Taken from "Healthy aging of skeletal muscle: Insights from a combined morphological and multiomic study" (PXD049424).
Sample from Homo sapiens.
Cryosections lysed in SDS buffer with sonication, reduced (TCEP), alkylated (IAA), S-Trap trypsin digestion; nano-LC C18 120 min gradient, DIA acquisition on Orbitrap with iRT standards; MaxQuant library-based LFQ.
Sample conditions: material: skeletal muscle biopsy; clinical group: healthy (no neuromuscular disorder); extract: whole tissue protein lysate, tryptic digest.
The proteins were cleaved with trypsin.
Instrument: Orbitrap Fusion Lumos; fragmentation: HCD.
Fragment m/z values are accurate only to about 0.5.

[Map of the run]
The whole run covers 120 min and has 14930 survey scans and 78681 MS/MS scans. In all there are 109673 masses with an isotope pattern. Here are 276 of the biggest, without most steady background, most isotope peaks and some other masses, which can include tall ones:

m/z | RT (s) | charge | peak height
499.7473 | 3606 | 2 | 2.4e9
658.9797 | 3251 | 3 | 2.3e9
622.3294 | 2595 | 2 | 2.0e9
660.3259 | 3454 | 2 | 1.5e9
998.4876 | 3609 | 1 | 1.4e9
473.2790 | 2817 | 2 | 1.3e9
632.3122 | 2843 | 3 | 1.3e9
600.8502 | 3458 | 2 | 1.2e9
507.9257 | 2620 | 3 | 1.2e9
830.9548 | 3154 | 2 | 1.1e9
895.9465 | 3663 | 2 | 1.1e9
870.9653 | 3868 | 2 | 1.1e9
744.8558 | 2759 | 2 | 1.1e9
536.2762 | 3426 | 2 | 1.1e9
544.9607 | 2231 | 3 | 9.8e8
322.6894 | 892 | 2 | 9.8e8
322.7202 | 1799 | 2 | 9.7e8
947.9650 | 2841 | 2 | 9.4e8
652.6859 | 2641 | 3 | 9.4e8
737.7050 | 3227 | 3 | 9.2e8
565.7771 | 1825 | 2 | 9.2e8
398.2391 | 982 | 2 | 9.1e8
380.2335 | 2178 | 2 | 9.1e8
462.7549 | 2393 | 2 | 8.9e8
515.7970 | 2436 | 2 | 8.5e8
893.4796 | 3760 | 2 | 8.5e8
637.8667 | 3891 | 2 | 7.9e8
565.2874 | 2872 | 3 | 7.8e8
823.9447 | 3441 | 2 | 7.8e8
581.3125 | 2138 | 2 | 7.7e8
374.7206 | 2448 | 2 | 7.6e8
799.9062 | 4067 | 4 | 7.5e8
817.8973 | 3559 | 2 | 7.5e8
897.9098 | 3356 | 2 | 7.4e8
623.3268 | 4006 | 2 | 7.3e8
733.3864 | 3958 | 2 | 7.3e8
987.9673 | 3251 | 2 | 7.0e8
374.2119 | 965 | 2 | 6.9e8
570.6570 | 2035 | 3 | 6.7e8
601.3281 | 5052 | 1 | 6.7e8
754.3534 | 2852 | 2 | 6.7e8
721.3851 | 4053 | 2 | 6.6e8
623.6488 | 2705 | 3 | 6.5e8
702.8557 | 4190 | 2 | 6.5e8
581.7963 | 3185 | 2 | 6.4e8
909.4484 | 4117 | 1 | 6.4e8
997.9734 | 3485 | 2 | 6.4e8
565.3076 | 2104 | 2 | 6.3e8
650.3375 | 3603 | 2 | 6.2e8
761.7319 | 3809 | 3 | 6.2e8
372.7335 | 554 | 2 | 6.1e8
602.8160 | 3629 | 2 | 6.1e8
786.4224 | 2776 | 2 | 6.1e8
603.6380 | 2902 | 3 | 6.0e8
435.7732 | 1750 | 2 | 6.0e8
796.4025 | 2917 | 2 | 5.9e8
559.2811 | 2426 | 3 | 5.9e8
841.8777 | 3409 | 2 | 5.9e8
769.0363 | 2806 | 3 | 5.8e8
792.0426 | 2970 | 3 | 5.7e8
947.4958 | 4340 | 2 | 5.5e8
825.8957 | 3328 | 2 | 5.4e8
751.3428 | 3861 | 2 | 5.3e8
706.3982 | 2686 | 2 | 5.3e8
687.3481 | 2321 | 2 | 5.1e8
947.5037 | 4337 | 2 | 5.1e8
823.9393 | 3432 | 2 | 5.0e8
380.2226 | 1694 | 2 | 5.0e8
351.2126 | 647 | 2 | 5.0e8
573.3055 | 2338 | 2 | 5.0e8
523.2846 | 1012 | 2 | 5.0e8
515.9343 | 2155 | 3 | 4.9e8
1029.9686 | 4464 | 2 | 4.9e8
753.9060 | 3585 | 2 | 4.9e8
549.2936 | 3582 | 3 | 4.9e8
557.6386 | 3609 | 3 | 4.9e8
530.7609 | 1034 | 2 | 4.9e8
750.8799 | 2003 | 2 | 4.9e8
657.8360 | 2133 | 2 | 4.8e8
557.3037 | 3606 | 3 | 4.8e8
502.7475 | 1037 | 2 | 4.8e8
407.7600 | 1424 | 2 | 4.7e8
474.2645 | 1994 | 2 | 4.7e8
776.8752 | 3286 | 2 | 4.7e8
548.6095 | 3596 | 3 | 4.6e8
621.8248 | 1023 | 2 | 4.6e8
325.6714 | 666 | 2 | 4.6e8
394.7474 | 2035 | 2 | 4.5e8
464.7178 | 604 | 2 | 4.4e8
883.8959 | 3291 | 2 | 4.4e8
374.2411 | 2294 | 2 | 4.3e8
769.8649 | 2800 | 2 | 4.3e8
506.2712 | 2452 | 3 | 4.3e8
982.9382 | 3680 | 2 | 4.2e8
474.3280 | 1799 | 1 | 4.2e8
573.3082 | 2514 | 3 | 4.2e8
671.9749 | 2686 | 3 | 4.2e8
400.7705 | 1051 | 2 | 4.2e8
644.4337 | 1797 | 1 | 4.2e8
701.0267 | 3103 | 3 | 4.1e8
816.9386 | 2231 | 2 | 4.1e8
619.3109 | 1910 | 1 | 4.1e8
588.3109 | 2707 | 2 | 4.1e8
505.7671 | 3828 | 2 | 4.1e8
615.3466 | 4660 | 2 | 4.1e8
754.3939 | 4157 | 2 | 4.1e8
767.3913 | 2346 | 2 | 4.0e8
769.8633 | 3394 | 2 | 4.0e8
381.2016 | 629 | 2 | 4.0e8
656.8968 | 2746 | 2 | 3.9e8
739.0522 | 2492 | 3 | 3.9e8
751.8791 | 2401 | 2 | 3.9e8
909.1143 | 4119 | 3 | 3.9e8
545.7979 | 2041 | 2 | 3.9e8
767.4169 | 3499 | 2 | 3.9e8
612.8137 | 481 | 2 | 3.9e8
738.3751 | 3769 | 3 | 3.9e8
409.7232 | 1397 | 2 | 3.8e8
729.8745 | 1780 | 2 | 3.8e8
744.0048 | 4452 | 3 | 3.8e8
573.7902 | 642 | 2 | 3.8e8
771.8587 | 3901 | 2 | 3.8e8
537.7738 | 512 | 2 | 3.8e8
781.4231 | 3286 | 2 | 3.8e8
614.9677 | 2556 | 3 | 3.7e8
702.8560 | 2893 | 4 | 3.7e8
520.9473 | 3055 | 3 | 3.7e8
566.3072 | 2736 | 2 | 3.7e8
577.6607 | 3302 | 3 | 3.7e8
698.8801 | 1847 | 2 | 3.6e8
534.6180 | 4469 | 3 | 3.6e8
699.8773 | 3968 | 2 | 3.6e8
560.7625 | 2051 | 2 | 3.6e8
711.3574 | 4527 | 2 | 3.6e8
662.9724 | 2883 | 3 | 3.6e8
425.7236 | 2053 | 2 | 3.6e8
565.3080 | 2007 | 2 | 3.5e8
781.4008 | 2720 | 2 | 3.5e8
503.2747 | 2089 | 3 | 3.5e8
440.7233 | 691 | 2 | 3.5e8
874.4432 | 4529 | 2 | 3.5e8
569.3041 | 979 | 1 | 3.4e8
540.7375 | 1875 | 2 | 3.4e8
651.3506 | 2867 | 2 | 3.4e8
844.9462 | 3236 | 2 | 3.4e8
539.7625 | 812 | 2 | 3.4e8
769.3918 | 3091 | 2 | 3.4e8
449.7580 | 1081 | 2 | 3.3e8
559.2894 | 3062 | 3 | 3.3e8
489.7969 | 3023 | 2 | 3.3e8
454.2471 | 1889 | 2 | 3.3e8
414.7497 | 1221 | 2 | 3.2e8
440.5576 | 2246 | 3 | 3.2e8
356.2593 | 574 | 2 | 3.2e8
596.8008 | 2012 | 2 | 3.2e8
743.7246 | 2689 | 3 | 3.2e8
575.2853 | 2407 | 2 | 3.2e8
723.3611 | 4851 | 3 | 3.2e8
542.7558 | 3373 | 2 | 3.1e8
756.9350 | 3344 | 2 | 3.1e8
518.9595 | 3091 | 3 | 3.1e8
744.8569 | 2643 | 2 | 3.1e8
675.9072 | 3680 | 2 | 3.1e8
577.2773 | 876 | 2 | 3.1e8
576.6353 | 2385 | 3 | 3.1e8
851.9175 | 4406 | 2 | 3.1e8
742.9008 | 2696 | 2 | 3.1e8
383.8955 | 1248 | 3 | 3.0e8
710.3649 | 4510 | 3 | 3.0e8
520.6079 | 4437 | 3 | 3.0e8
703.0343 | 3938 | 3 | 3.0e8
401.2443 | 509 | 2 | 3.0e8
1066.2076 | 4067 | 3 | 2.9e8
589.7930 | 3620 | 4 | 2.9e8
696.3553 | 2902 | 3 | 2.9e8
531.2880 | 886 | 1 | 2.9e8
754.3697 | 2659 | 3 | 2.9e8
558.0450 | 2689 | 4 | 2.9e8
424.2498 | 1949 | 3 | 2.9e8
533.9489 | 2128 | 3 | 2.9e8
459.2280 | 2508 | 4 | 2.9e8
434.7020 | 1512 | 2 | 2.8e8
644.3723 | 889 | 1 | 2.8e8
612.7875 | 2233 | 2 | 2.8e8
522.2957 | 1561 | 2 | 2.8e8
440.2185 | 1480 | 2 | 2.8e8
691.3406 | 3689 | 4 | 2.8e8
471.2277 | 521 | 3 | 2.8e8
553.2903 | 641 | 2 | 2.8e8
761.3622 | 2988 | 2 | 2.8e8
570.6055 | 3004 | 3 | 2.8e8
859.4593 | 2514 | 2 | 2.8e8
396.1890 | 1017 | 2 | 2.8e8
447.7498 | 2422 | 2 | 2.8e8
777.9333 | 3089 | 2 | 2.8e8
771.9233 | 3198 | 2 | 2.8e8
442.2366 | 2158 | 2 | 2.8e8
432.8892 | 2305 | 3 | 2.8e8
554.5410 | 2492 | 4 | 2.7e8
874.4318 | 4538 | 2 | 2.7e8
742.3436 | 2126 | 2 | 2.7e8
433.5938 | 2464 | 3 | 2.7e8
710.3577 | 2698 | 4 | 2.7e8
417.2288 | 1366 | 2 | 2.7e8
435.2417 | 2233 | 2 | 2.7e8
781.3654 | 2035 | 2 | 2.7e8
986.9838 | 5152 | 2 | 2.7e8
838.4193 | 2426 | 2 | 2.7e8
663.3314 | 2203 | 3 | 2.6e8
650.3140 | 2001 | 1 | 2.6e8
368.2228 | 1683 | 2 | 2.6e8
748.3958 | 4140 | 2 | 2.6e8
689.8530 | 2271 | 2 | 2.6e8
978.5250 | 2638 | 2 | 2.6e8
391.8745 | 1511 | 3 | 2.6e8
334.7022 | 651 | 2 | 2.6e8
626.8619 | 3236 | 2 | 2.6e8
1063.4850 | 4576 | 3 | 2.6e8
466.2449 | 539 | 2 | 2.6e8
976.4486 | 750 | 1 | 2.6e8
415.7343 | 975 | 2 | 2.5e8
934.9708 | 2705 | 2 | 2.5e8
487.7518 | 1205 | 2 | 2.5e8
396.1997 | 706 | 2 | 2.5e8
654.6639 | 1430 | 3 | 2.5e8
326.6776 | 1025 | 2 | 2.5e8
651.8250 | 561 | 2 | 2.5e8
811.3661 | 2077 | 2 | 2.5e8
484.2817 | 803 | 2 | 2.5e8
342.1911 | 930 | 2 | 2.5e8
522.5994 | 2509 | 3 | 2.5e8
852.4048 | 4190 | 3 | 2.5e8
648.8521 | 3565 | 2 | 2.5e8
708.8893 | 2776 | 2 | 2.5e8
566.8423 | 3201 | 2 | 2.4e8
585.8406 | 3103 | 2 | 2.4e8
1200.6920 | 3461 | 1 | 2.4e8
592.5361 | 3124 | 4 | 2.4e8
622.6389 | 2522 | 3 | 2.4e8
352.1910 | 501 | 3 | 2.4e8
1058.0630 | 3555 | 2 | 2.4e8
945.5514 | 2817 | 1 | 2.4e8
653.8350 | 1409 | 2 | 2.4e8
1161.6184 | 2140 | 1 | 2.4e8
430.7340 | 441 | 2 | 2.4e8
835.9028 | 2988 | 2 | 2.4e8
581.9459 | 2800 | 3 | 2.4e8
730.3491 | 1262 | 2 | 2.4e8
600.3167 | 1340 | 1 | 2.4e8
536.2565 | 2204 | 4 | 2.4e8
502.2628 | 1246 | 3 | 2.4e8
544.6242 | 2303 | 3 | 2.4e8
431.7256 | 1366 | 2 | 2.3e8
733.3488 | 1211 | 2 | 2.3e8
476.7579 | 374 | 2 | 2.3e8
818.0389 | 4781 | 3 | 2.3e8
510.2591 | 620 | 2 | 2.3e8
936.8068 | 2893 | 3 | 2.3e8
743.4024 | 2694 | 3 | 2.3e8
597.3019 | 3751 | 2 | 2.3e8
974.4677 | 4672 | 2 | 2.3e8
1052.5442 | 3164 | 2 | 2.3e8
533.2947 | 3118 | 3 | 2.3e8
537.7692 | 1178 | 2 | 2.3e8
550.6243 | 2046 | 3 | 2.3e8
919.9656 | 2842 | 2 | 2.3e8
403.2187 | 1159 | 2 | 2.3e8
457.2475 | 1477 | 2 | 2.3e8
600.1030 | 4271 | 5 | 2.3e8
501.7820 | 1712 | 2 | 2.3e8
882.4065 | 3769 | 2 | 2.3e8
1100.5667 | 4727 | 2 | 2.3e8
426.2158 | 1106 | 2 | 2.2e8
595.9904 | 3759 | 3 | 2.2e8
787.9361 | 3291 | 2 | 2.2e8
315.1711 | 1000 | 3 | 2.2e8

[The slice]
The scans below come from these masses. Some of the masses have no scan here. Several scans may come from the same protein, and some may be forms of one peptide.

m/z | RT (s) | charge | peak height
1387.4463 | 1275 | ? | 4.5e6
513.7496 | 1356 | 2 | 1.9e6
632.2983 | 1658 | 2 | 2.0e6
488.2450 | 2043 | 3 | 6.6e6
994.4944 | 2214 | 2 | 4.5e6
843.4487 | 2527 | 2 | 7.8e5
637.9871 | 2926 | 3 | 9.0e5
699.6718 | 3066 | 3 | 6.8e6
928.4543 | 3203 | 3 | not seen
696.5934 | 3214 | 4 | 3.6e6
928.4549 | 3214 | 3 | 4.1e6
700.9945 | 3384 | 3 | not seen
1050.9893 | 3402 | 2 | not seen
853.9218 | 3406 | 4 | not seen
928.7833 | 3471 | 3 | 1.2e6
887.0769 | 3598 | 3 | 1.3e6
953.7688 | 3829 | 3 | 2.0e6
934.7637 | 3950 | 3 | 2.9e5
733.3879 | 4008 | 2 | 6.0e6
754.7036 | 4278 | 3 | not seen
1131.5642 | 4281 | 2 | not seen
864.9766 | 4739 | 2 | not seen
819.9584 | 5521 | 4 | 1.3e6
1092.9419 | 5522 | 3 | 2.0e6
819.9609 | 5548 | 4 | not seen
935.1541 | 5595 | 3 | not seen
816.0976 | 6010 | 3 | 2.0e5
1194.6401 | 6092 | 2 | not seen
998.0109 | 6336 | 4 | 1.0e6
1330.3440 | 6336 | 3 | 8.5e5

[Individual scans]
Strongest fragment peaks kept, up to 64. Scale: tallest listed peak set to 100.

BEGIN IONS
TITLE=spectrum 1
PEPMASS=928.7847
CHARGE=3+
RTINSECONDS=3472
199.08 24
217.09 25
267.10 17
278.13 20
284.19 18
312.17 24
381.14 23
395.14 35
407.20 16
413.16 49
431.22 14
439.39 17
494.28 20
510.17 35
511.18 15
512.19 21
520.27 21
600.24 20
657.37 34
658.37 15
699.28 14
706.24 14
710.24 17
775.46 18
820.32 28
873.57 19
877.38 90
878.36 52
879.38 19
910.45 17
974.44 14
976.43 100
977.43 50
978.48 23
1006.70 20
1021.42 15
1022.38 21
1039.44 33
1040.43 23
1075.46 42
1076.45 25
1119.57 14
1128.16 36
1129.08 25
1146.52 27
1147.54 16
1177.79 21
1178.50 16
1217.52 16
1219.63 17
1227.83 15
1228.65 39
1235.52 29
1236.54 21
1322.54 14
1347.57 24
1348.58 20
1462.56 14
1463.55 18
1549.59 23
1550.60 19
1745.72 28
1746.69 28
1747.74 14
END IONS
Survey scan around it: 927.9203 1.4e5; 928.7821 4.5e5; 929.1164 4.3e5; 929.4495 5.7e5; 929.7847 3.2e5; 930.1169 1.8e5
Fragment matches: 278.13: y2, 407.20: y3, 657.37: y5, 820.32: y6, 877.38: y7, 439.39: y7++, 976.43: y8, 1075.46: y9, 1146.52: y10, 1347.57: y13, 1462.56: y14, 1549.59: y15, 775.46: y15++, 1745.72: y17, 873.57: y17++, 1006.70: y19++, 1128.16: y21++, 1177.79: y22++, 1227.83: y23++, 217.09: b2, 431.22: b4, 910.45: b8, 1039.44: b9, 1235.52: b11, 1322.54: b12, 199.08: b2-H2O, 312.17: b3-H2O, 413.16: b4-H2O, 512.19: b5-H2O, 1021.42: b9-H2O, 1217.52: b11-H2O, 710.24: b13-H2O++, 520.27: y4 or b9++, 658.37: y5 M+1, 878.36: y7 M+1, 977.43: y8 M+1, 1040.43: b9 M+1, 1076.45: y9 M+1, 1147.54: y10 M+1, 1236.54: b11 M+1, 1348.58: y13 M+1, 1550.60: y15 M+1, 1746.69: y17 M+1
Sequences that fit:
  ESITVGWHEPVSN[Deamidated]GGSAVVGYHLEMK [leaning]

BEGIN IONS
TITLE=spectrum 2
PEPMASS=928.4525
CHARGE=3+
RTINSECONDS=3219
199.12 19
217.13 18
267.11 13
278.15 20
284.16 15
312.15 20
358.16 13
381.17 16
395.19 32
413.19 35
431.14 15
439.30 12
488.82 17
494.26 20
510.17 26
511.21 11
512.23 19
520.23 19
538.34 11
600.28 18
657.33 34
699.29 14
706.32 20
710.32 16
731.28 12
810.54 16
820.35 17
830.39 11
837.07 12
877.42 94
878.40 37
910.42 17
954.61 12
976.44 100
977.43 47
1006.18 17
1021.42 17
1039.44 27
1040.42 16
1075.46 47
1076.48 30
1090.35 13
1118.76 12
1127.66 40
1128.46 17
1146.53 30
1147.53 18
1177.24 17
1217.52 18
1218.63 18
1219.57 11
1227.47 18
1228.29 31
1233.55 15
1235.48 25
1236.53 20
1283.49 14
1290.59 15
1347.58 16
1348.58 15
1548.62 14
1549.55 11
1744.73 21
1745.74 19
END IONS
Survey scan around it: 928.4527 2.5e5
Fragment matches: 278.15: y2, 520.23: y4, 657.33: y5, 820.35: y6, 877.42: y7, 439.30: y7++, 976.44: y8, 488.82: y8++, 1075.46: y9, 538.34: y9++, 1146.53: y10, 1233.55: y11, 1290.59: y12, 1347.58: y13, 731.28: y14++, 1548.62: y15, 1744.73: y17, 1006.18: y19++, 1127.66: y21++, 1177.24: y22++, 1227.47: y23++, 217.13: b2, 431.14: b4, 910.42: b8, 1039.44: b9, 1235.48: b11, 199.12: b2-H2O, 312.15: b3-H2O, 413.19: b4-H2O, 512.23: b5-H2O, 1021.42: b9-H2O, 1217.52: b11-H2O, 810.54: b16-H2O++, 710.32: b13-NH3++ or b13-H2O++, 878.40: y7 M+1, 977.43: y8 M+1, 1040.42: b9 M+1, 1076.48: y9 M+1, 1147.53: y10 M+1, 1236.53: b11 M+1, 1348.58: y13 M+1, 1549.55: y15 M+1, 1745.74: y17 M+1
Sequences that fit:
  ESITVGWHEPVSNGGSAVVGYHLEMK [confident]

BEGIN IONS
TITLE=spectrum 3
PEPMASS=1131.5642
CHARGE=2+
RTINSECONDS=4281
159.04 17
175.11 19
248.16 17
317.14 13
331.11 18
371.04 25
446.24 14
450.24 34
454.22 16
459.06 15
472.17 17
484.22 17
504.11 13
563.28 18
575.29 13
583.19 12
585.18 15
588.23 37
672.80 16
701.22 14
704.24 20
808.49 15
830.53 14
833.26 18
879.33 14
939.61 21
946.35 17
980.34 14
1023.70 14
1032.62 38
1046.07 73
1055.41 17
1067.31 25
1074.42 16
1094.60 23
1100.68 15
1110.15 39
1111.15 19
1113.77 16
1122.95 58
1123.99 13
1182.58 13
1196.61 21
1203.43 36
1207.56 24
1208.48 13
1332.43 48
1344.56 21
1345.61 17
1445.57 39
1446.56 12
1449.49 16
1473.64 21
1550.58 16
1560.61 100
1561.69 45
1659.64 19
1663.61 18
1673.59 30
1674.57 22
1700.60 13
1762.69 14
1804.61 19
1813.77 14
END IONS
Fragment matches: 248.16: y2, 450.24: y4, 563.28: y5, 1094.60: y9, 1207.56: y10, 1344.56: y11, 672.80: y11++, 1473.64: y12, 1560.61: y13, 1659.64: y14, 830.53: y14++, 939.61: y16++, 1032.62: y17++, 472.17: b4, 1055.41: b9, 331.11: y3-H2O, 454.22: b4-H2O, 585.18: b5-H2O, 575.29: a5, 1122.95: parent-H2O++, 159.04: Imm-W, 1208.48: y10 M+1, 1345.61: y11 M+1, 1561.69: y13 M+1
Sequences that fit:
  VVWSMVSEHLEEC[Carbamidomethyl]IITTTK [confident]

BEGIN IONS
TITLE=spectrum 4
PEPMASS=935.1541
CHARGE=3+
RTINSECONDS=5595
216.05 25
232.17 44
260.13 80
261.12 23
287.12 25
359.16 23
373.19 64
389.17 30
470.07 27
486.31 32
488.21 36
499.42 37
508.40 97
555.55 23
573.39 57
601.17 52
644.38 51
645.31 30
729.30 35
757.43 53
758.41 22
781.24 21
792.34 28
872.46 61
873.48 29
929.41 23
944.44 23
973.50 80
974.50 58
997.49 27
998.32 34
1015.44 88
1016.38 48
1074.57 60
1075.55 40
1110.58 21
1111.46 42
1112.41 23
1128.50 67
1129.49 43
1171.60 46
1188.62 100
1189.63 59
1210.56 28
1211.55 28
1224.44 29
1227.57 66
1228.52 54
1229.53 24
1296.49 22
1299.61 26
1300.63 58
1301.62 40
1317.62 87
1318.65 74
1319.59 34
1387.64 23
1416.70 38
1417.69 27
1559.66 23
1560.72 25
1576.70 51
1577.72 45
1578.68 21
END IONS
Fragment matches: 260.13: y2, 373.19: y3, 486.31: y4, 573.39: y5, 287.12: y5++, 644.38: y6, 757.43: y7, 872.46: y8, 973.50: y9, 1074.57: y10, 1188.62: y11, 1317.62: y12, 1416.70: y13, 1576.70: y14, 359.16: b3, 488.21: b4, 601.17: b5, 729.30: b6, 944.44: b8, 1015.44: b9, 508.40: b9++, 1128.50: b10, 1227.57: b11, 1387.64: b12, 1299.61: y12-H2O, 470.07: b4-H2O, 997.49: b9-H2O, 998.32: b9-NH3, 1111.46: b10-NH3, 1210.56: b11-NH3, 929.41: parent-H2O+++, 758.41: y7 M+1, 873.48: y8 M+1, 974.50: y9 M+1, 1016.38: b9 M+1, 1075.55: y10 M+1, 1112.41: b10-NH3 M+1, 1129.49: b10 M+1, 1189.63: y11 M+1, 1228.52: b11 M+1, 1318.65: y12 M+1, 1417.69: y13 M+1, 1577.72: y14 M+1
Sequences that fit:
  DDKELQTNALVC[Carbamidomethyl]VENTTDLASILIK [confident]

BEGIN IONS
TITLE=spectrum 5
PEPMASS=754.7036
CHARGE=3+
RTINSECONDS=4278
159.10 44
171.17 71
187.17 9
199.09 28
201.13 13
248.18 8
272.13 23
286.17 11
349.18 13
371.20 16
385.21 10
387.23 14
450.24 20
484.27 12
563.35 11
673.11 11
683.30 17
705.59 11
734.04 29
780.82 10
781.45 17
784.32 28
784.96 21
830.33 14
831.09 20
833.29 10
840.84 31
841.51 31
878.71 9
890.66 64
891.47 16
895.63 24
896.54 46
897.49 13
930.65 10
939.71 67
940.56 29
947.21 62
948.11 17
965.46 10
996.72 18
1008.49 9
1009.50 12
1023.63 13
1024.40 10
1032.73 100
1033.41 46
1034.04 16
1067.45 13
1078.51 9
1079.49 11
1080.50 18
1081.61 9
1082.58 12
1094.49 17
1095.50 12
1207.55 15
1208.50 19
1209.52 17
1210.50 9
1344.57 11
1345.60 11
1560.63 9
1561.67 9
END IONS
The same neutral mass as scan 3, at another charge and at about the same time. The peaks in common include that scan's y9, y10, y11, y11++, y13, y14++, y16++ and y17++.
Fragment matches: 248.18: y2, 349.18: y3, 450.24: y4, 563.35: y5, 965.46: y8, 1094.49: y9, 1207.55: y10, 1344.57: y11, 673.11: y11++, 1560.63: y13, 780.82: y13++, 830.33: y14++, 939.71: y16++, 1032.73: y17++, 199.09: b2, 385.21: b3, 930.65: y16-H2O++, 1023.63: y17-H2O++, 784.96: b13-H2O++, 841.51: b14-H2O++, 171.17: a2, 159.10: Imm-W, 1095.50: y9 M+1, 1345.60: y11 M+1, 1561.67: y13 M+1
Sequences that fit:
  VVWSMVSEHLEEC[Carbamidomethyl]IITTTK [fairly confident]

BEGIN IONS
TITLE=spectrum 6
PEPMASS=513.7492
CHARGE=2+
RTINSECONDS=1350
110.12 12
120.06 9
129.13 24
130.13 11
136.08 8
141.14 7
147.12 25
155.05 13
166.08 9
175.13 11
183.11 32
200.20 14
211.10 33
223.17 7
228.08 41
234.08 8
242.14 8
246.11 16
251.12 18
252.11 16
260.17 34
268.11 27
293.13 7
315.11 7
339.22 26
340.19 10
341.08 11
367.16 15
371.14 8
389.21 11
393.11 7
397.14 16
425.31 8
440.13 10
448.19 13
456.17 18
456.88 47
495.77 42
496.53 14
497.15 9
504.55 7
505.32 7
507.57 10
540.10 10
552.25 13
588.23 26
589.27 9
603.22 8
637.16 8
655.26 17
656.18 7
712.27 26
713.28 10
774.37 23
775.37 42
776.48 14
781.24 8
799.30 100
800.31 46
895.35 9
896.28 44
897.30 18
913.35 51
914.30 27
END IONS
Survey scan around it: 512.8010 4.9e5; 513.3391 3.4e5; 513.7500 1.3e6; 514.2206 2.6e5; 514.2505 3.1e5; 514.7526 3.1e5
Fragment matches: 147.12: y1, 260.17: y2, 389.21: y3, 552.25: y4, 655.26: y5, 712.27: y6, 799.30: y7, 913.35: y8, 228.08: b2, 315.11: b3, 129.13: y1-H2O, 242.14: y2-H2O, 371.14: y3-H2O, 895.35: y8-H2O, 896.28: y8-NH3, 211.10: b2-NH3, 504.55: parent-H2O++, 136.08: Imm-Y, 656.18: y5 M+1, 713.28: y6 M+1, 800.31: y7 M+1, 897.30: y8-NH3 M+1, 914.30: y8 M+1
Sequences that fit:
  LNSGCYELK [confident]

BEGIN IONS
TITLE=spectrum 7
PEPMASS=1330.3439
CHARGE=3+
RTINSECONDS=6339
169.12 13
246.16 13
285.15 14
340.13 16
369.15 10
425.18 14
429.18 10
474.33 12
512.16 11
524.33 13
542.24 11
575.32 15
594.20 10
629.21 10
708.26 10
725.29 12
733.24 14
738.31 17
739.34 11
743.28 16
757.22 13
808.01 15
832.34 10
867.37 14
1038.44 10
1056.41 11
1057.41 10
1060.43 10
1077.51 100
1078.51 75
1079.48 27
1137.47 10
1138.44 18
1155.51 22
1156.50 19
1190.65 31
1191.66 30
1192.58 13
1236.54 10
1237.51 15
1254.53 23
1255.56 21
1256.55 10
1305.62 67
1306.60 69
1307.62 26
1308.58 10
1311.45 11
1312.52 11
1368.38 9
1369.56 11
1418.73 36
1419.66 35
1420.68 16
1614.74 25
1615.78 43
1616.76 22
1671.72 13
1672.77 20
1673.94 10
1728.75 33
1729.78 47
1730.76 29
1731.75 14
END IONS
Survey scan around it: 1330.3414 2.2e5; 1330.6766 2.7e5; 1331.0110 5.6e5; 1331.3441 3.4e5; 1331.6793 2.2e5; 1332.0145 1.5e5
Fragment matches: 246.16: y2, 474.33: y4, 575.32: y5, 738.31: y6, 867.37: y7, 1077.51: y9, 1190.65: y10, 1305.62: y11, 1418.73: y12, 1614.74: y14, 808.01: y14++, 1728.75: y16, 1368.38: y25++, 285.15: b3, 429.18: b5, 542.24: b6, 629.21: b7, 743.28: b8, 1056.41: b11, 1155.51: b12, 1254.53: b13, 1311.45: b14, 1060.43: y9-NH3, 725.29: b8-H2O, 1137.47: b12-H2O, 1138.44: b12-NH3, 1237.51: b13-NH3, 1038.44: b11-H2O or y19-H2O++, 1236.54: b25++ or b13-H2O, 1671.72: y15 or y31-H2O++, 1078.51: y9 M+1, 1156.50: b12 M+1, 1255.56: b13 M+1, 1312.52: b14 M+1, 1419.66: y12 M+1
Sequences that fit:
  NAVGSISNPSEVVGPITC[Carbamidomethyl]IDSYGGPVIDLPLEYTEVVK [confident]

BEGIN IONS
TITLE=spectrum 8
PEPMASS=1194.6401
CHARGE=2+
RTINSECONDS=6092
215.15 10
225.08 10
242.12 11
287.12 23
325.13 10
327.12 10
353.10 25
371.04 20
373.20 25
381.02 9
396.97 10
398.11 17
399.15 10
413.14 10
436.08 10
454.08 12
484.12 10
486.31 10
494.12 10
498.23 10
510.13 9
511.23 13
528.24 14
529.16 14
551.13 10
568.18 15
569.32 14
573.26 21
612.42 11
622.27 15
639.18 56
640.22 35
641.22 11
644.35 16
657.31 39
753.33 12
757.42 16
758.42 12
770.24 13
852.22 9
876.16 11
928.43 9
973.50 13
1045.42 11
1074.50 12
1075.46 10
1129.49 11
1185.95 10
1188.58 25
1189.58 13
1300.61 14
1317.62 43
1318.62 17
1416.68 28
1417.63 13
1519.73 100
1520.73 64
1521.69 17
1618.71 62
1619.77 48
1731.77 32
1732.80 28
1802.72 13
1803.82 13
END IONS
Compared with scan 4, this peptide measures about 415.17 Da lighter. Recurring here: that scan's y5, y6, y7, y9, y10, y11, y12 and y13.
Fragment matches: 373.20: y3, 486.31: y4, 573.26: y5, 644.35: y6, 757.42: y7, 973.50: y9, 1074.50: y10, 1188.58: y11, 1317.62: y12, 1416.68: y13, 1519.73: y14, 1618.71: y15, 1731.77: y16, 371.04: b3, 657.31: b6, 770.24: b7, 242.12: y2-H2O, 1300.61: y12-NH3, 225.08: b2-H2O, 353.10: b3-H2O, 454.08: b4-H2O, 568.18: b5-H2O, 639.18: b6-H2O, 753.33: b7-NH3, 215.15: a2, 1075.46: y10 M+1, 1189.58: y11 M+1, 1318.62: y12 M+1, 1417.63: y13 M+1, 1520.73: y14 M+1, 1619.77: y15 M+1, 1732.80: y16 M+1
Sequences that fit:
  ELQTNALVCVENTTDLASILIK [confident]

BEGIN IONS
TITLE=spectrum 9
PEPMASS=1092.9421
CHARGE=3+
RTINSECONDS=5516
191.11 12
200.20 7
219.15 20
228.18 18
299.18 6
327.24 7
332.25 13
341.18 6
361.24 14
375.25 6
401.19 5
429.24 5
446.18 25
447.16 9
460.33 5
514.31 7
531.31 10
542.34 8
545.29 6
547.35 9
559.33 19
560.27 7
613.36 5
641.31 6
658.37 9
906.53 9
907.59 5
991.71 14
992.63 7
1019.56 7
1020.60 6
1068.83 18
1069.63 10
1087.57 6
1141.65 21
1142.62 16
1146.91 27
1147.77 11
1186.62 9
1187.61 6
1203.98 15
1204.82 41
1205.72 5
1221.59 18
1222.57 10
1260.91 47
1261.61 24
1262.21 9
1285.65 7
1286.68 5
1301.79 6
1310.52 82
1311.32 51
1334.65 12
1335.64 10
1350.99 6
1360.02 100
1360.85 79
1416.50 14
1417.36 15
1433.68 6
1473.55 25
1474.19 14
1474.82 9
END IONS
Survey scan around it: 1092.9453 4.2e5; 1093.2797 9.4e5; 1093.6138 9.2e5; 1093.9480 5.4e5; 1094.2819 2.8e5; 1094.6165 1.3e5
Fragment matches: 361.24: y3, 460.33: y4, 547.35: y5, 906.53: y8, 1019.56: y9, 1221.59: y11, 1334.65: y12, 1433.68: y13, 991.71: y19++, 1068.83: y21++, 1146.91: y22++, 1203.98: y23++, 1260.91: y24++, 1310.52: y25++, 1360.02: y26++, 1416.50: y27++, 1473.55: y28++, 219.15: b2, 332.25: b3, 446.18: b4, 559.33: b5, 658.37: b6, 1141.65: b10, 1186.62: b23++, 429.24: b4-NH3, 542.34: b5-NH3, 641.31: b6-NH3, 191.11: a2, 531.31: a5, 447.16: b4 M+1, 560.27: b5 M+1, 907.59: y8 M+1, 1020.60: y9 M+1, 1142.62: b10 M+1, 1222.57: y11 M+1, 1335.64: y12 M+1
Sequences that fit:
  AFINIVVLDRPGPPTGPVVISDITEESVTLK [confident]

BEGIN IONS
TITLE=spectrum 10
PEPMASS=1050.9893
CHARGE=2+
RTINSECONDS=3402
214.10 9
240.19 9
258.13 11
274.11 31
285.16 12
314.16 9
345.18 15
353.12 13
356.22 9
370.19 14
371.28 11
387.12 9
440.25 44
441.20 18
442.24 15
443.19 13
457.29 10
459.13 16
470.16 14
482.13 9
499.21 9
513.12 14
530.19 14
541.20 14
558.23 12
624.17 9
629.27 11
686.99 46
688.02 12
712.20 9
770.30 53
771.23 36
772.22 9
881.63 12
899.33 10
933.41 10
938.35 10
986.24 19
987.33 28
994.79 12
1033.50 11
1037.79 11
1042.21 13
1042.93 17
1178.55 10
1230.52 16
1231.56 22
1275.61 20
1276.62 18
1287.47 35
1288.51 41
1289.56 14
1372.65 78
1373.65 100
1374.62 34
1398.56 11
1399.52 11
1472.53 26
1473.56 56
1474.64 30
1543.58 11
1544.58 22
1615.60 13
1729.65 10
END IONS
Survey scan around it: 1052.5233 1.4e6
Fragment matches: 457.29: y3, 770.30: y6, 899.33: y7, 986.24: y8, 1230.52: y10, 1287.47: y11, 1472.53: y13, 1543.58: y14, 274.11: b3, 558.23: b6, 629.27: b7, 1398.56: y12-NH3, 470.16: b5-NH3, 541.20: b6-NH3, 345.18: a4, 459.13: a5, 530.19: a6, 1042.21: parent-H2O++, 1399.52: y12-NH3 M+1
Sequences that fit:
  VCAVNAAGQGPFSEPSEFYK [fairly confident]

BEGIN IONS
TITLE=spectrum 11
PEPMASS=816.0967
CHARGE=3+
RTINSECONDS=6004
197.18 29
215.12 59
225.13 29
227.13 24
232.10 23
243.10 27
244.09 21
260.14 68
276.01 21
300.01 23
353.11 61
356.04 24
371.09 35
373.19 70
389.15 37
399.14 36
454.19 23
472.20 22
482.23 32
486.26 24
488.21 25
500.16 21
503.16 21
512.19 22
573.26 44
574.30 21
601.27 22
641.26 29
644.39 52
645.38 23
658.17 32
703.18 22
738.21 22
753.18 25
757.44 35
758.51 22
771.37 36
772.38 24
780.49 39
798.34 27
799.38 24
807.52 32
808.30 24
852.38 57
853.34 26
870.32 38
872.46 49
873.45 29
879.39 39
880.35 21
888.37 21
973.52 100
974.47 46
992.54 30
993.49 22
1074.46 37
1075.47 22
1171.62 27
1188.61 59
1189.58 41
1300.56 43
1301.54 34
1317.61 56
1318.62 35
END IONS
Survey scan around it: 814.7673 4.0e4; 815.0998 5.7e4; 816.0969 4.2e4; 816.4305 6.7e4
Relative to scan 8, the neutral mass is about 58.00 Da heavier. Recurring here: that scan's y4, y5, y6, y7, y9, y10, y11 and y12.
Fragment matches: 260.14: y2, 373.19: y3, 486.26: y4, 573.26: y5, 644.39: y6, 757.44: y7, 872.46: y8, 973.52: y9, 1074.46: y10, 1188.61: y11, 1317.61: y12, 243.10: b2, 371.09: b3, 472.20: b4, 658.17: b6, 771.37: b7, 870.32: b8, 1171.62: y11-NH3, 225.13: b2-H2O, 353.11: b3-H2O, 454.19: b4-H2O, 641.26: b6-NH3, 852.38: b8-H2O, 215.12: a2, 574.30: y5 M+1, 645.38: y6 M+1, 758.51: y7 M+1, 873.45: y8 M+1, 974.47: y9 M+1, 1075.47: y10 M+1, 1189.58: y11 M+1, 1318.62: y12 M+1
Sequences that fit:
  ELQTN[Deamidated]ALVC[Carbamidomethyl]VENTTDLASILIK [fairly confident]

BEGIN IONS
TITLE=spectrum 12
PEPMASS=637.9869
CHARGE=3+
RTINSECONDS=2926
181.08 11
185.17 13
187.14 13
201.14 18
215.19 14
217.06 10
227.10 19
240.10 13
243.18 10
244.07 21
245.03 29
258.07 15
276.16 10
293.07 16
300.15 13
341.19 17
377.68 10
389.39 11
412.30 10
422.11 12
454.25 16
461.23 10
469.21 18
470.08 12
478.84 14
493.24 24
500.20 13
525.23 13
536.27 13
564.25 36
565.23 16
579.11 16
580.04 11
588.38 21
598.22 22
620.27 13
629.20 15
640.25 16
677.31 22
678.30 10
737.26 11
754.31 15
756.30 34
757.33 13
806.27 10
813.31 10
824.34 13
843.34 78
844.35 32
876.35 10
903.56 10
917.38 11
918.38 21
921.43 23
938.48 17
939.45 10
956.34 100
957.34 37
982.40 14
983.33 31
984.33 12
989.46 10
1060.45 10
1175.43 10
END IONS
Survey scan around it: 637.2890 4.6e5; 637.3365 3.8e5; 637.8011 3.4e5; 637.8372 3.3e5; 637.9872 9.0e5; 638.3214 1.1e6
Fragment matches: 276.16: y2, 536.27: y4, 756.30: y6, 843.34: y7, 422.11: y7++, 244.07: b2, 341.19: b3, 454.25: b4, 525.23: b5, 640.25: b6, 754.31: b8, 377.68: b8++, 258.07: y2-H2O, 737.26: b8-NH3, 412.30: b9-H2O++, 598.22: b13-H2O++, 478.84: b10++ or y8++, 956.34: y8 or b10, 757.33: y6 M+1, 844.35: y7 M+1
Sequences that fit:
  SRPIADGGSDISGYFLEK [confident]

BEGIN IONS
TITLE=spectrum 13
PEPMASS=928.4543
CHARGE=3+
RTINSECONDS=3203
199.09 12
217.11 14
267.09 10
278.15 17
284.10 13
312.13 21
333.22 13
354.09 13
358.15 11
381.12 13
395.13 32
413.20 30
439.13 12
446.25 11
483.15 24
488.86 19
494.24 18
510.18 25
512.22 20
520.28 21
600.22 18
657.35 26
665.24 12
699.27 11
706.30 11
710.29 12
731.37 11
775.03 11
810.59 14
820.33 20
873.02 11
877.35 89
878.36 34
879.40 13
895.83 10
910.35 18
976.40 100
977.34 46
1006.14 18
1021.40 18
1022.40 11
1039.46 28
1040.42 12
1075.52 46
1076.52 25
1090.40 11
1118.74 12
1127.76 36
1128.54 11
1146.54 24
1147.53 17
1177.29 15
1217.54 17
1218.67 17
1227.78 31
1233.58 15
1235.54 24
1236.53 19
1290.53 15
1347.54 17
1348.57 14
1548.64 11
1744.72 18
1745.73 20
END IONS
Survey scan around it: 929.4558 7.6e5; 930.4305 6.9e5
Same precursor as scan 2 and at about the same time. Recurring here: that scan's y13, y14++, y15, y17, y19++, y21++, y22++ and y23++.
Fragment matches: 278.15: y2, 657.35: y5, 820.33: y6, 877.35: y7, 439.13: y7++, 976.40: y8, 488.86: y8++, 1075.52: y9, 1146.54: y10, 1233.58: y11, 1290.53: y12, 1347.54: y13, 731.37: y14++, 1548.64: y15, 775.03: y15++, 1744.72: y17, 873.02: y17++, 1006.14: y19++, 1127.76: y21++, 1177.29: y22++, 1227.78: y23++, 217.11: b2, 910.35: b8, 1039.46: b9, 1235.54: b11, 199.09: b2-H2O, 312.13: b3-H2O, 413.20: b4-H2O, 512.22: b5-H2O, 1021.40: b9-H2O, 1217.54: b11-H2O, 520.28: y4 or b9++, 710.29: b13-NH3++ or b13-H2O++, 895.83: b18-NH3++ or b18-H2O++, 878.36: y7 M+1, 977.34: y8 M+1, 1022.40: b9-H2O M+1, 1040.42: b9 M+1, 1076.52: y9 M+1, 1147.53: y10 M+1, 1236.53: b11 M+1, 1348.57: y13 M+1, 1745.73: y17 M+1
Sequences that fit:
  ESITVGWHEPVSNGGSAVVGYHLEMK [confident]

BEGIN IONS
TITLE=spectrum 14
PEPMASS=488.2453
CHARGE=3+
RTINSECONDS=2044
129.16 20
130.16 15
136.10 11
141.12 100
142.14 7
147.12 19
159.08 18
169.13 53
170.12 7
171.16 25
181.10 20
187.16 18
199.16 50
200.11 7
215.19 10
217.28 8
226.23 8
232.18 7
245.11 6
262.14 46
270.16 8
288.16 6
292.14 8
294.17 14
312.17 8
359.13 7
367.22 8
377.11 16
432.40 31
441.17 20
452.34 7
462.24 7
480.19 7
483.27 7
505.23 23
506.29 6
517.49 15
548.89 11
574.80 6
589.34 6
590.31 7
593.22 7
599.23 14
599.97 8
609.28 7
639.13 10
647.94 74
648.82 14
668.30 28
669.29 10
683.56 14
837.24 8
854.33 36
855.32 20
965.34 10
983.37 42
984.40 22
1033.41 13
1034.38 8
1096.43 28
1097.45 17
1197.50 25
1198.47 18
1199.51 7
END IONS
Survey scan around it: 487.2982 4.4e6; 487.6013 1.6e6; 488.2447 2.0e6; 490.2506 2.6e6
Fragment matches: 147.12: y1, 262.14: y2, 377.11: y3, 505.23: y4, 668.30: y5, 854.33: y6, 983.37: y7, 1096.43: y8, 548.89: y8++, 1197.50: y9, 599.23: y9++, 647.94: y10++, 432.40: y10+++, 683.56: y11++, 169.13: b2, 367.22: b4, 480.19: b5, 609.28: b6, 129.16: y1-H2O, 245.11: y2-NH3, 359.13: y3-H2O, 483.27: y7-H2O++, 590.31: y9-H2O++, 462.24: b5-H2O, 141.12: a2, 452.34: a5, 136.10: Imm-Y, 159.08: Imm-W, 506.29: y4 M+1, 669.29: y5 M+1, 855.32: y6 M+1, 984.40: y7 M+1, 1097.45: y8 M+1, 1198.47: y9 M+1
Sequences that fit:
  PAPTIEWYKDDK [confident]

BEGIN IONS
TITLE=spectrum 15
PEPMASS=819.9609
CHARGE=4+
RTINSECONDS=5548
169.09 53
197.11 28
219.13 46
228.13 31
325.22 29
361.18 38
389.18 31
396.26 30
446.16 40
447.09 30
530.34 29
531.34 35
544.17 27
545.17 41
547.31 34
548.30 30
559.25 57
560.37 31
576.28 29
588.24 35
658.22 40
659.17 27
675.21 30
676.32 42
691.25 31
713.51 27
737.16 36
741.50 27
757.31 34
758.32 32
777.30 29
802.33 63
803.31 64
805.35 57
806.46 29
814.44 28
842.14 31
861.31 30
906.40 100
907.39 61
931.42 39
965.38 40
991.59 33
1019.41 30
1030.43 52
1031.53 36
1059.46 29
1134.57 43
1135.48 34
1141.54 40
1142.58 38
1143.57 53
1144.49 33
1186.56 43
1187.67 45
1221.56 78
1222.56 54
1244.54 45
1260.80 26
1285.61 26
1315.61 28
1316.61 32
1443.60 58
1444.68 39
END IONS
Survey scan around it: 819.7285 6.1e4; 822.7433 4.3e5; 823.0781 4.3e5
The same neutral mass as scan 9, in a different charge state. Recurring here: scan 9's b23++, y3, y5, y8, y9, y11, y19++ and y24++.
Fragment matches: 361.18: y3, 547.31: y5, 676.32: y6, 805.35: y7, 906.40: y8, 1019.41: y9, 1134.57: y10, 1221.56: y11, 991.59: y19++, 803.31: y23+++, 1260.80: y24++, 219.13: b2, 446.16: b4, 559.25: b5, 757.31: b7, 1141.54: b10, 1186.56: b23++, 530.34: y5-NH3, 1059.46: y21-H2O++, 806.46: y7 M+1, 907.39: y8 M+1, 1135.48: y10 M+1, 1222.56: y11 M+1
Sequences that fit:
  AFINIVVLDRPGPPTGPVVISDITEESVTLK [confident]

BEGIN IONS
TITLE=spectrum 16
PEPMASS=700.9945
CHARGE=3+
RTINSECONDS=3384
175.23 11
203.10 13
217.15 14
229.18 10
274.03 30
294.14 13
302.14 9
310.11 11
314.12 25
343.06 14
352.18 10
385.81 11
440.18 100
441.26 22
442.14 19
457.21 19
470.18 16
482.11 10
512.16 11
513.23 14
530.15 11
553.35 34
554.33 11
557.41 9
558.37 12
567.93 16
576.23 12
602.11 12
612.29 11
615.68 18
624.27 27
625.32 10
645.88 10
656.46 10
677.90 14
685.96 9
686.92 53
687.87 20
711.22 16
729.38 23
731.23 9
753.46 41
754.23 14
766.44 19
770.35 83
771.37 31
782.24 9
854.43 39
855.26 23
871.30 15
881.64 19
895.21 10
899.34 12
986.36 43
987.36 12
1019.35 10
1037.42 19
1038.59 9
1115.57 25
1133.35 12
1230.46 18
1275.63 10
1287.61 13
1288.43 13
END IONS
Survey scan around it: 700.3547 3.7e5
The same neutral mass as scan 10, in a different charge state and at about the same time. Recurring here: that scan's b3, y3, y6, y7, y8, y10 and y11.
Fragment matches: 310.11: y2, 457.21: y3, 229.18: y3++, 770.35: y6, 385.81: y6++, 899.34: y7, 986.36: y8, 1133.35: y9, 1230.46: y10, 615.68: y10++, 1287.61: y11, 203.10: b2, 274.03: b3, 871.30: b10, 1115.57: b12, 440.18: y3-NH3, 470.18: b5-NH3, 558.37: b12++ or b6, 441.26: y3-NH3 M+1, 771.37: y6 M+1, 987.36: y8 M+1, 1288.43: y11 M+1
Sequences that fit:
  VCAVNAAGQGPFSEPSEFYK [confident]

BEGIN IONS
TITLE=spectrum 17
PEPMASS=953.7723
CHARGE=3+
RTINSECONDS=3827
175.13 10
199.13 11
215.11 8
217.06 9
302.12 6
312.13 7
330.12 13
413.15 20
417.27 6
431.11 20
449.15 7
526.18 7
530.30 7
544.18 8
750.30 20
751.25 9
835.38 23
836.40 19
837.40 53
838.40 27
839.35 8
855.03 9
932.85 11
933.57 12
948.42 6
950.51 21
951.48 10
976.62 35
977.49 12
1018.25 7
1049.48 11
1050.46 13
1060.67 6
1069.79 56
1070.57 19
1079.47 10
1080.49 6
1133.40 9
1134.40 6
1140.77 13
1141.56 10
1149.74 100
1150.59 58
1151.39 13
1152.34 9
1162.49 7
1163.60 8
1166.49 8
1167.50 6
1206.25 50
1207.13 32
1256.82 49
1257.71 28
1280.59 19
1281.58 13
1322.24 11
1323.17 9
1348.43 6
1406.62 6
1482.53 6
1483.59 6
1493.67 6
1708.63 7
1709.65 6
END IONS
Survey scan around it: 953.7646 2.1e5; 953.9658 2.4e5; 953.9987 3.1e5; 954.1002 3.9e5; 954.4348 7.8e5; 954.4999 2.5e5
Fragment matches: 175.13: y1, 417.27: y3, 530.30: y4, 750.30: y6, 837.40: y7, 950.51: y8, 1079.47: y9, 1166.49: y10, 1280.59: y12, 1482.53: y14, 1708.63: y16, 855.03: y16++, 932.85: y17++, 976.62: y18++, 1069.79: y19++, 1149.74: y20++, 1206.25: y21++, 1256.82: y22++, 1322.24: y23++, 217.06: b2, 449.15: b4, 1060.67: y19-H2O++, 330.12: b3-H2O, 431.11: b4-H2O, 544.18: b5-H2O, 1133.40: b9-H2O, 751.25: y6 M+1, 838.40: y7 M+1, 951.48: y8 M+1, 1080.49: y9 M+1, 1167.50: y10 M+1, 1281.58: y12 M+1, 1483.59: y14 M+1, 1709.65: y16 M+1
Sequences that fit:
  ESMTLC[Carbamidomethyl]WSRPESDGGSEISGYIIER [confident]

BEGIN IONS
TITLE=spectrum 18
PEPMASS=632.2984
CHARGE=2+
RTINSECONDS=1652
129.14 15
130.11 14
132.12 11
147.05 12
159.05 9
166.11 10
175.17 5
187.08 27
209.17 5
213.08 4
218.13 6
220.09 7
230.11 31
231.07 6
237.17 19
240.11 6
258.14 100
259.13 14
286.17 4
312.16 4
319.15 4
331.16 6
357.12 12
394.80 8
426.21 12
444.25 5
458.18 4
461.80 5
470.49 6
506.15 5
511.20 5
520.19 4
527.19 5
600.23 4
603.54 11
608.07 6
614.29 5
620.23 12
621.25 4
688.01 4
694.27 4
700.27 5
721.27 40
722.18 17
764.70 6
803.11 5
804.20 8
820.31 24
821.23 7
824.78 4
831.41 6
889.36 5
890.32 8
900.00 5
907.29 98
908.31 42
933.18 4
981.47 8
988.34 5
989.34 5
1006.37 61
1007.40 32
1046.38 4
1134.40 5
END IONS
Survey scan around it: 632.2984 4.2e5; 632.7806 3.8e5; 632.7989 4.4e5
Fragment matches: 175.17: y1, 506.15: y4, 620.23: y5, 721.27: y6, 820.31: y7, 907.29: y8, 1006.37: y9, 258.14: b2, 357.12: b3, 444.25: b4, 889.36: y8-H2O, 890.32: y8-NH3, 988.34: y9-H2O, 240.11: b2-H2O, 426.21: b4-H2O, 230.11: a2, 159.05: Imm-W, 621.25: y5 M+1, 722.18: y6 M+1, 821.23: y7 M+1, 908.31: y8 M+1, 1007.40: y9 M+1
Sequences that fit:
  AWVSVTNNCNR [confident]

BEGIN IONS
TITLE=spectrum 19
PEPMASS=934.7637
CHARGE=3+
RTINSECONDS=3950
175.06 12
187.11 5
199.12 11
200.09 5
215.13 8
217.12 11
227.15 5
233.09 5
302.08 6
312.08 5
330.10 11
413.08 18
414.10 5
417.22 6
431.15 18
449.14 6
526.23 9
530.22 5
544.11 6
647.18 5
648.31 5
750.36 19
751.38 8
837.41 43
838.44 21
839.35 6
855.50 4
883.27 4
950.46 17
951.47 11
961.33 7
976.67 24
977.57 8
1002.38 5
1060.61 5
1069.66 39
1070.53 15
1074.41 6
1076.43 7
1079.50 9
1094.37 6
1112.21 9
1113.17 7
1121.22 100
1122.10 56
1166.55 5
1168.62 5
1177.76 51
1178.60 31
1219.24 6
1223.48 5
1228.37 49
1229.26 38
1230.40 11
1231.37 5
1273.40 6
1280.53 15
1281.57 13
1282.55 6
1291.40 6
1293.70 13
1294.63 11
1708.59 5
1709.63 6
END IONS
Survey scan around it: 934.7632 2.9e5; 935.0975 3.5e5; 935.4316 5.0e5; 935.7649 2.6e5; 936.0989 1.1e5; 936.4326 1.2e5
Relative to scan 17, this peptide measures about 57.03 Da lighter. Shared peaks include scan 17's y6, y7, y8, y9, y10, y12, y18++ and y19++. Shifted by that mass, divided by the ion's charge: that scan's y20++ to 1121.22, y21++ to 1177.76, y22++ to 1228.37, y23++ to 1293.70.
Fragment matches: 175.06: y1, 417.22: y3, 530.22: y4, 750.36: y6, 837.41: y7, 950.46: y8, 1079.50: y9, 1166.55: y10, 1223.48: y11, 1280.53: y12, 976.67: y18++, 1069.66: y19++, 1121.22: y20++, 1177.76: y21++, 1228.37: y22++, 1293.70: y23++, 217.12: b2, 449.14: b4, 1094.37: b9, 1060.61: y19-H2O++, 1112.21: y20-H2O++, 1168.62: y21-H2O++, 199.12: b2-H2O, 330.10: b3-H2O, 431.15: b4-H2O, 544.11: b5-H2O, 647.18: b6-H2O, 1076.43: b9-H2O, 751.38: y6 M+1, 838.44: y7 M+1, 951.47: y8 M+1, 1281.57: y12 M+1
Sequences that fit:
  ESMTLCWSRPESDGGSEISGYIIER [confident]

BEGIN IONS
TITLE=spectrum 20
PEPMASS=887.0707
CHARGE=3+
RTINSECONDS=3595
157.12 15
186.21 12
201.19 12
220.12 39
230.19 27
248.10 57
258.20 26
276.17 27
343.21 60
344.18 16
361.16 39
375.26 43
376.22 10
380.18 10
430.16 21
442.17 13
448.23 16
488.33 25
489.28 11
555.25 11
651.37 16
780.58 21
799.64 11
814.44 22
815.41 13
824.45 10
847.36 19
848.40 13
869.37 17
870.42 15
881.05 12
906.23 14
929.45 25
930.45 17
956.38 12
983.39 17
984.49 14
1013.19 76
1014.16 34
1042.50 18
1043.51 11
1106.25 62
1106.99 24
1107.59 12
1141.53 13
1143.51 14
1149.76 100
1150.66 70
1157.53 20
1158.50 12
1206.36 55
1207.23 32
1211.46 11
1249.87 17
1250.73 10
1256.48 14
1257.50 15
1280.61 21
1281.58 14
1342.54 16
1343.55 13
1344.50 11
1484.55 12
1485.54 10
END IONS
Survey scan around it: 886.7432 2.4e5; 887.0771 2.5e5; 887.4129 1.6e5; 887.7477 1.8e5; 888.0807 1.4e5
Fragment matches: 276.17: y2, 375.26: y3, 488.33: y4, 651.37: y5, 814.44: y6, 929.45: y7, 1042.50: y8, 1157.53: y9, 1342.54: y12, 1013.19: y18++, 1106.25: y19++, 1149.76: y20++, 1206.36: y21++, 1249.87: y22++, 248.10: b2, 361.16: b3, 448.23: b4, 847.36: b7, 1256.48: b22++, 258.20: y2-H2O, 343.21: b3-H2O, 430.16: b4-H2O, 220.12: a2, 881.05: parent-H2O+++, 376.22: y3 M+1, 489.28: y4 M+1, 815.41: y6 M+1, 848.40: b7 M+1, 930.45: y7 M+1, 1043.51: y8 M+1, 1158.50: y9 M+1, 1343.55: y12 M+1
Sequences that fit:
  C[Carbamidomethyl]SLSWGRPQEDGGADIDYYIVEK isolated at M+1 [tentative]
  C[Carbamidomethyl]SLSWGRPQ[Deamidated]EDGGADIDYYIVEK [doubtful]

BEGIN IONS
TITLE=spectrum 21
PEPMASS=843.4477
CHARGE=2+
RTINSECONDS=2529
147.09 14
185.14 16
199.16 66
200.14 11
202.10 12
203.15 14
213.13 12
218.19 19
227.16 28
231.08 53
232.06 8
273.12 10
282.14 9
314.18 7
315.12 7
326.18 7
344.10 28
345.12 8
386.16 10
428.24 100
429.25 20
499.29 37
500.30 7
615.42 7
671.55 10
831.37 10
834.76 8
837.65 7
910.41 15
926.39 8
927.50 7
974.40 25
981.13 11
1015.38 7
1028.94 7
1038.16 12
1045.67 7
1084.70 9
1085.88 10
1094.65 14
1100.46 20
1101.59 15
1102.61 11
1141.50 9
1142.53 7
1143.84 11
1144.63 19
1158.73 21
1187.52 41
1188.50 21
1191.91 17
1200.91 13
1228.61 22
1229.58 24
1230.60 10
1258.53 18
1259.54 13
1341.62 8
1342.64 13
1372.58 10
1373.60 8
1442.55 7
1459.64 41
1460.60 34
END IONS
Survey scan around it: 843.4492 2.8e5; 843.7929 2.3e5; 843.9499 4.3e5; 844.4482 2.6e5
Fragment matches: 147.09: y1, 926.39: y8, 1229.58: y11, 615.42: y11++, 1342.64: y12, 231.08: b2, 344.10: b3, 213.13: b2-H2O, 326.18: b3-H2O, 203.15: a2, 834.76: parent-H2O++, 1230.60: y11 M+1
Sequences that fit:
  TEIISTDN[Deamidated]HTLLTVK [tentative]

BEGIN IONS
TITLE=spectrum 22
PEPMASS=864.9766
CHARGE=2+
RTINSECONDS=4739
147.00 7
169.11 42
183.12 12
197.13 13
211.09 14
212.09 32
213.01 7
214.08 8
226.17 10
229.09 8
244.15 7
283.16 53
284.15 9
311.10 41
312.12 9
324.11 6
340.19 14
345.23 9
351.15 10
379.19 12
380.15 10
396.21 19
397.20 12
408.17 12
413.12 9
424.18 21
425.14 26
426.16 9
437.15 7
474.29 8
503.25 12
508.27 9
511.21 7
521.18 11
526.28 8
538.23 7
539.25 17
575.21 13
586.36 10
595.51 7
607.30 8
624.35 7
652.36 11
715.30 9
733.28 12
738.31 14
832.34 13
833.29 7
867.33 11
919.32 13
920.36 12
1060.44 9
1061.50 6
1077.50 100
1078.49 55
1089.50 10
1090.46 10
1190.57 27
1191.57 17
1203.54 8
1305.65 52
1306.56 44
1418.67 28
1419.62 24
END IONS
Relative to scan 7, this peptide measures about 2260.07 Da lighter. Shared peaks include that scan's y4, y5, y6, y7, y9, y10, y11 and y12.
Fragment matches: 147.00: y1, 345.23: y3, 474.29: y4, 575.21: y5, 738.31: y6, 867.33: y7, 1077.50: y9, 1190.57: y10, 1305.65: y11, 1418.67: y12, 212.09: b3, 311.10: b4, 424.18: b5, 539.25: b6, 652.36: b7, 229.09: y2-NH3, 1060.44: y9-NH3, 521.18: b6-H2O, 283.16: a4, 396.21: a5, 511.21: a6, 624.35: a7, 1061.50: y9-NH3 M+1, 1078.49: y9 M+1, 1191.57: y10 M+1, 1306.56: y11 M+1, 1419.62: y12 M+1
Sequences that fit:
  GGPVIDLPLEYTEVVK [confident]

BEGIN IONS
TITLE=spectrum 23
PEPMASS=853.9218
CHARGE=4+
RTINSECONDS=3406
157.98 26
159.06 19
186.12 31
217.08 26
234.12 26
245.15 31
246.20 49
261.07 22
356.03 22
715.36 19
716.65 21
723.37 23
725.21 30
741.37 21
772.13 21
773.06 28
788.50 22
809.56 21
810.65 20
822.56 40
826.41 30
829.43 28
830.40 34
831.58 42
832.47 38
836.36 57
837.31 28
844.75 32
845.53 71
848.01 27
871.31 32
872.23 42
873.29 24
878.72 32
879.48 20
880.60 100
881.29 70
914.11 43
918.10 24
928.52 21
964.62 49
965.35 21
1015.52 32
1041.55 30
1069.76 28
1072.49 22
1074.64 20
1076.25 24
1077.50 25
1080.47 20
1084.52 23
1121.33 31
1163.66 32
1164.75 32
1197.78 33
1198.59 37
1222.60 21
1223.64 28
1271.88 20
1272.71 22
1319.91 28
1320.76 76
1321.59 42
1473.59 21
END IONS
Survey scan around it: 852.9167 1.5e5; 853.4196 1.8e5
Fragment matches: 246.20: y2, 1072.49: y9, 1041.55: y18++, 1069.76: y19++, 1163.66: y21++, 1271.88: y23++, 880.60: y24+++, 186.12: b2, 871.31: b9, 715.36: b15++, 772.13: b16++, 157.98: a2
Sequences that fit:
  NAADSVSEPSESTGPIIVKDDVEPPRVMMDVK [fairly confident]

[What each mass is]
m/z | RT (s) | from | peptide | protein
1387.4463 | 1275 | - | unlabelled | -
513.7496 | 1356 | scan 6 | LNSGCYELK | TTN
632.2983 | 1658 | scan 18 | AWVSVTNNCNR | TTN
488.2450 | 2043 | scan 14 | PAPTIEWYKDDK | TTN
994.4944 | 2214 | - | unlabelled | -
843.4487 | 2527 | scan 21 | TEIISTDN[Deamidated]HTLLTVK (only a guess) | TTN, if the peptide is right
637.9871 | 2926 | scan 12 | SRPIADGGSDISGYFLEK | TTN
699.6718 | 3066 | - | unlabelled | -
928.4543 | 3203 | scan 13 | ESITVGWHEPVSNGGSAVVGYHLEMK | TTN
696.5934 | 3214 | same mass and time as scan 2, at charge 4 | ESITVGWHEPVSNGGSAVVGYHLEMK | TTN
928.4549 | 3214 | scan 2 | ESITVGWHEPVSNGGSAVVGYHLEMK | TTN
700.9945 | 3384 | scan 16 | VCAVNAAGQGPFSEPSEFYK | TTN
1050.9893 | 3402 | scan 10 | VCAVNAAGQGPFSEPSEFYK | TTN
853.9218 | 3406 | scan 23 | NAADSVSEPSESTGPIIVKDDVEPPRVMMDVK | TTN
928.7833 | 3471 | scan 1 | ESITVGWHEPVSN[Deamidated]GGSAVVGYHLEMK (uncertain) | TTN, if the peptide is right
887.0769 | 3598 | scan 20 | C[Carbamidomethyl]SLSWGRPQEDGGADIDYYIVEK isolated at M+1 (uncertain) | TTN, if the peptide is right
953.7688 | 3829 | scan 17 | ESMTLC[Carbamidomethyl]WSRPESDGGSEISGYIIER | TTN
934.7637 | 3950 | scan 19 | ESMTLCWSRPESDGGSEISGYIIER | TTN
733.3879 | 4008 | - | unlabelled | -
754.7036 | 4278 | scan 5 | VVWSMVSEHLEEC[Carbamidomethyl]IITTTK | TTN
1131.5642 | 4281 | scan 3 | VVWSMVSEHLEEC[Carbamidomethyl]IITTTK | TTN
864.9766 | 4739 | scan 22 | GGPVIDLPLEYTEVVK | TTN
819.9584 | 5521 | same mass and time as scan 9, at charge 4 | AFINIVVLDRPGPPTGPVVISDITEESVTLK | TTN
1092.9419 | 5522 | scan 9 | AFINIVVLDRPGPPTGPVVISDITEESVTLK | TTN
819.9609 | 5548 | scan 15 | AFINIVVLDRPGPPTGPVVISDITEESVTLK | TTN
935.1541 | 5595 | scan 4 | DDKELQTNALVC[Carbamidomethyl]VENTTDLASILIK | TTN
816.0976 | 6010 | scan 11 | ELQTN[Deamidated]ALVC[Carbamidomethyl]VENTTDLASILIK | TTN
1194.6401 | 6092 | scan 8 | ELQTNALVCVENTTDLASILIK | TTN
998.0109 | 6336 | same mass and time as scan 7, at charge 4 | NAVGSISNPSEVVGPITC[Carbamidomethyl]IDSYGGPVIDLPLEYTEVVK | TTN
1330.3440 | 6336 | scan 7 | NAVGSISNPSEVVGPITC[Carbamidomethyl]IDSYGGPVIDLPLEYTEVVK | TTN

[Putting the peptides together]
- Scans 2, 3, 4, 5, 6, 7, 8, 9, 10, 11, 12, 13, 14, 15, 16, 17, 18, 19, 22 and 23: 14 peptides of Titin (TTN, Q8WZ42). These scans cover residues 26690-26721, 26924-26948, 27250-27260, 27487-27517, 27611-27636, 27773-27810, 27827-27860, 27865-27873, 27938-27956, 28014-28031 and 28067-28086 of its 34350 residues. Scans 1, 20 and 21 may belong here too.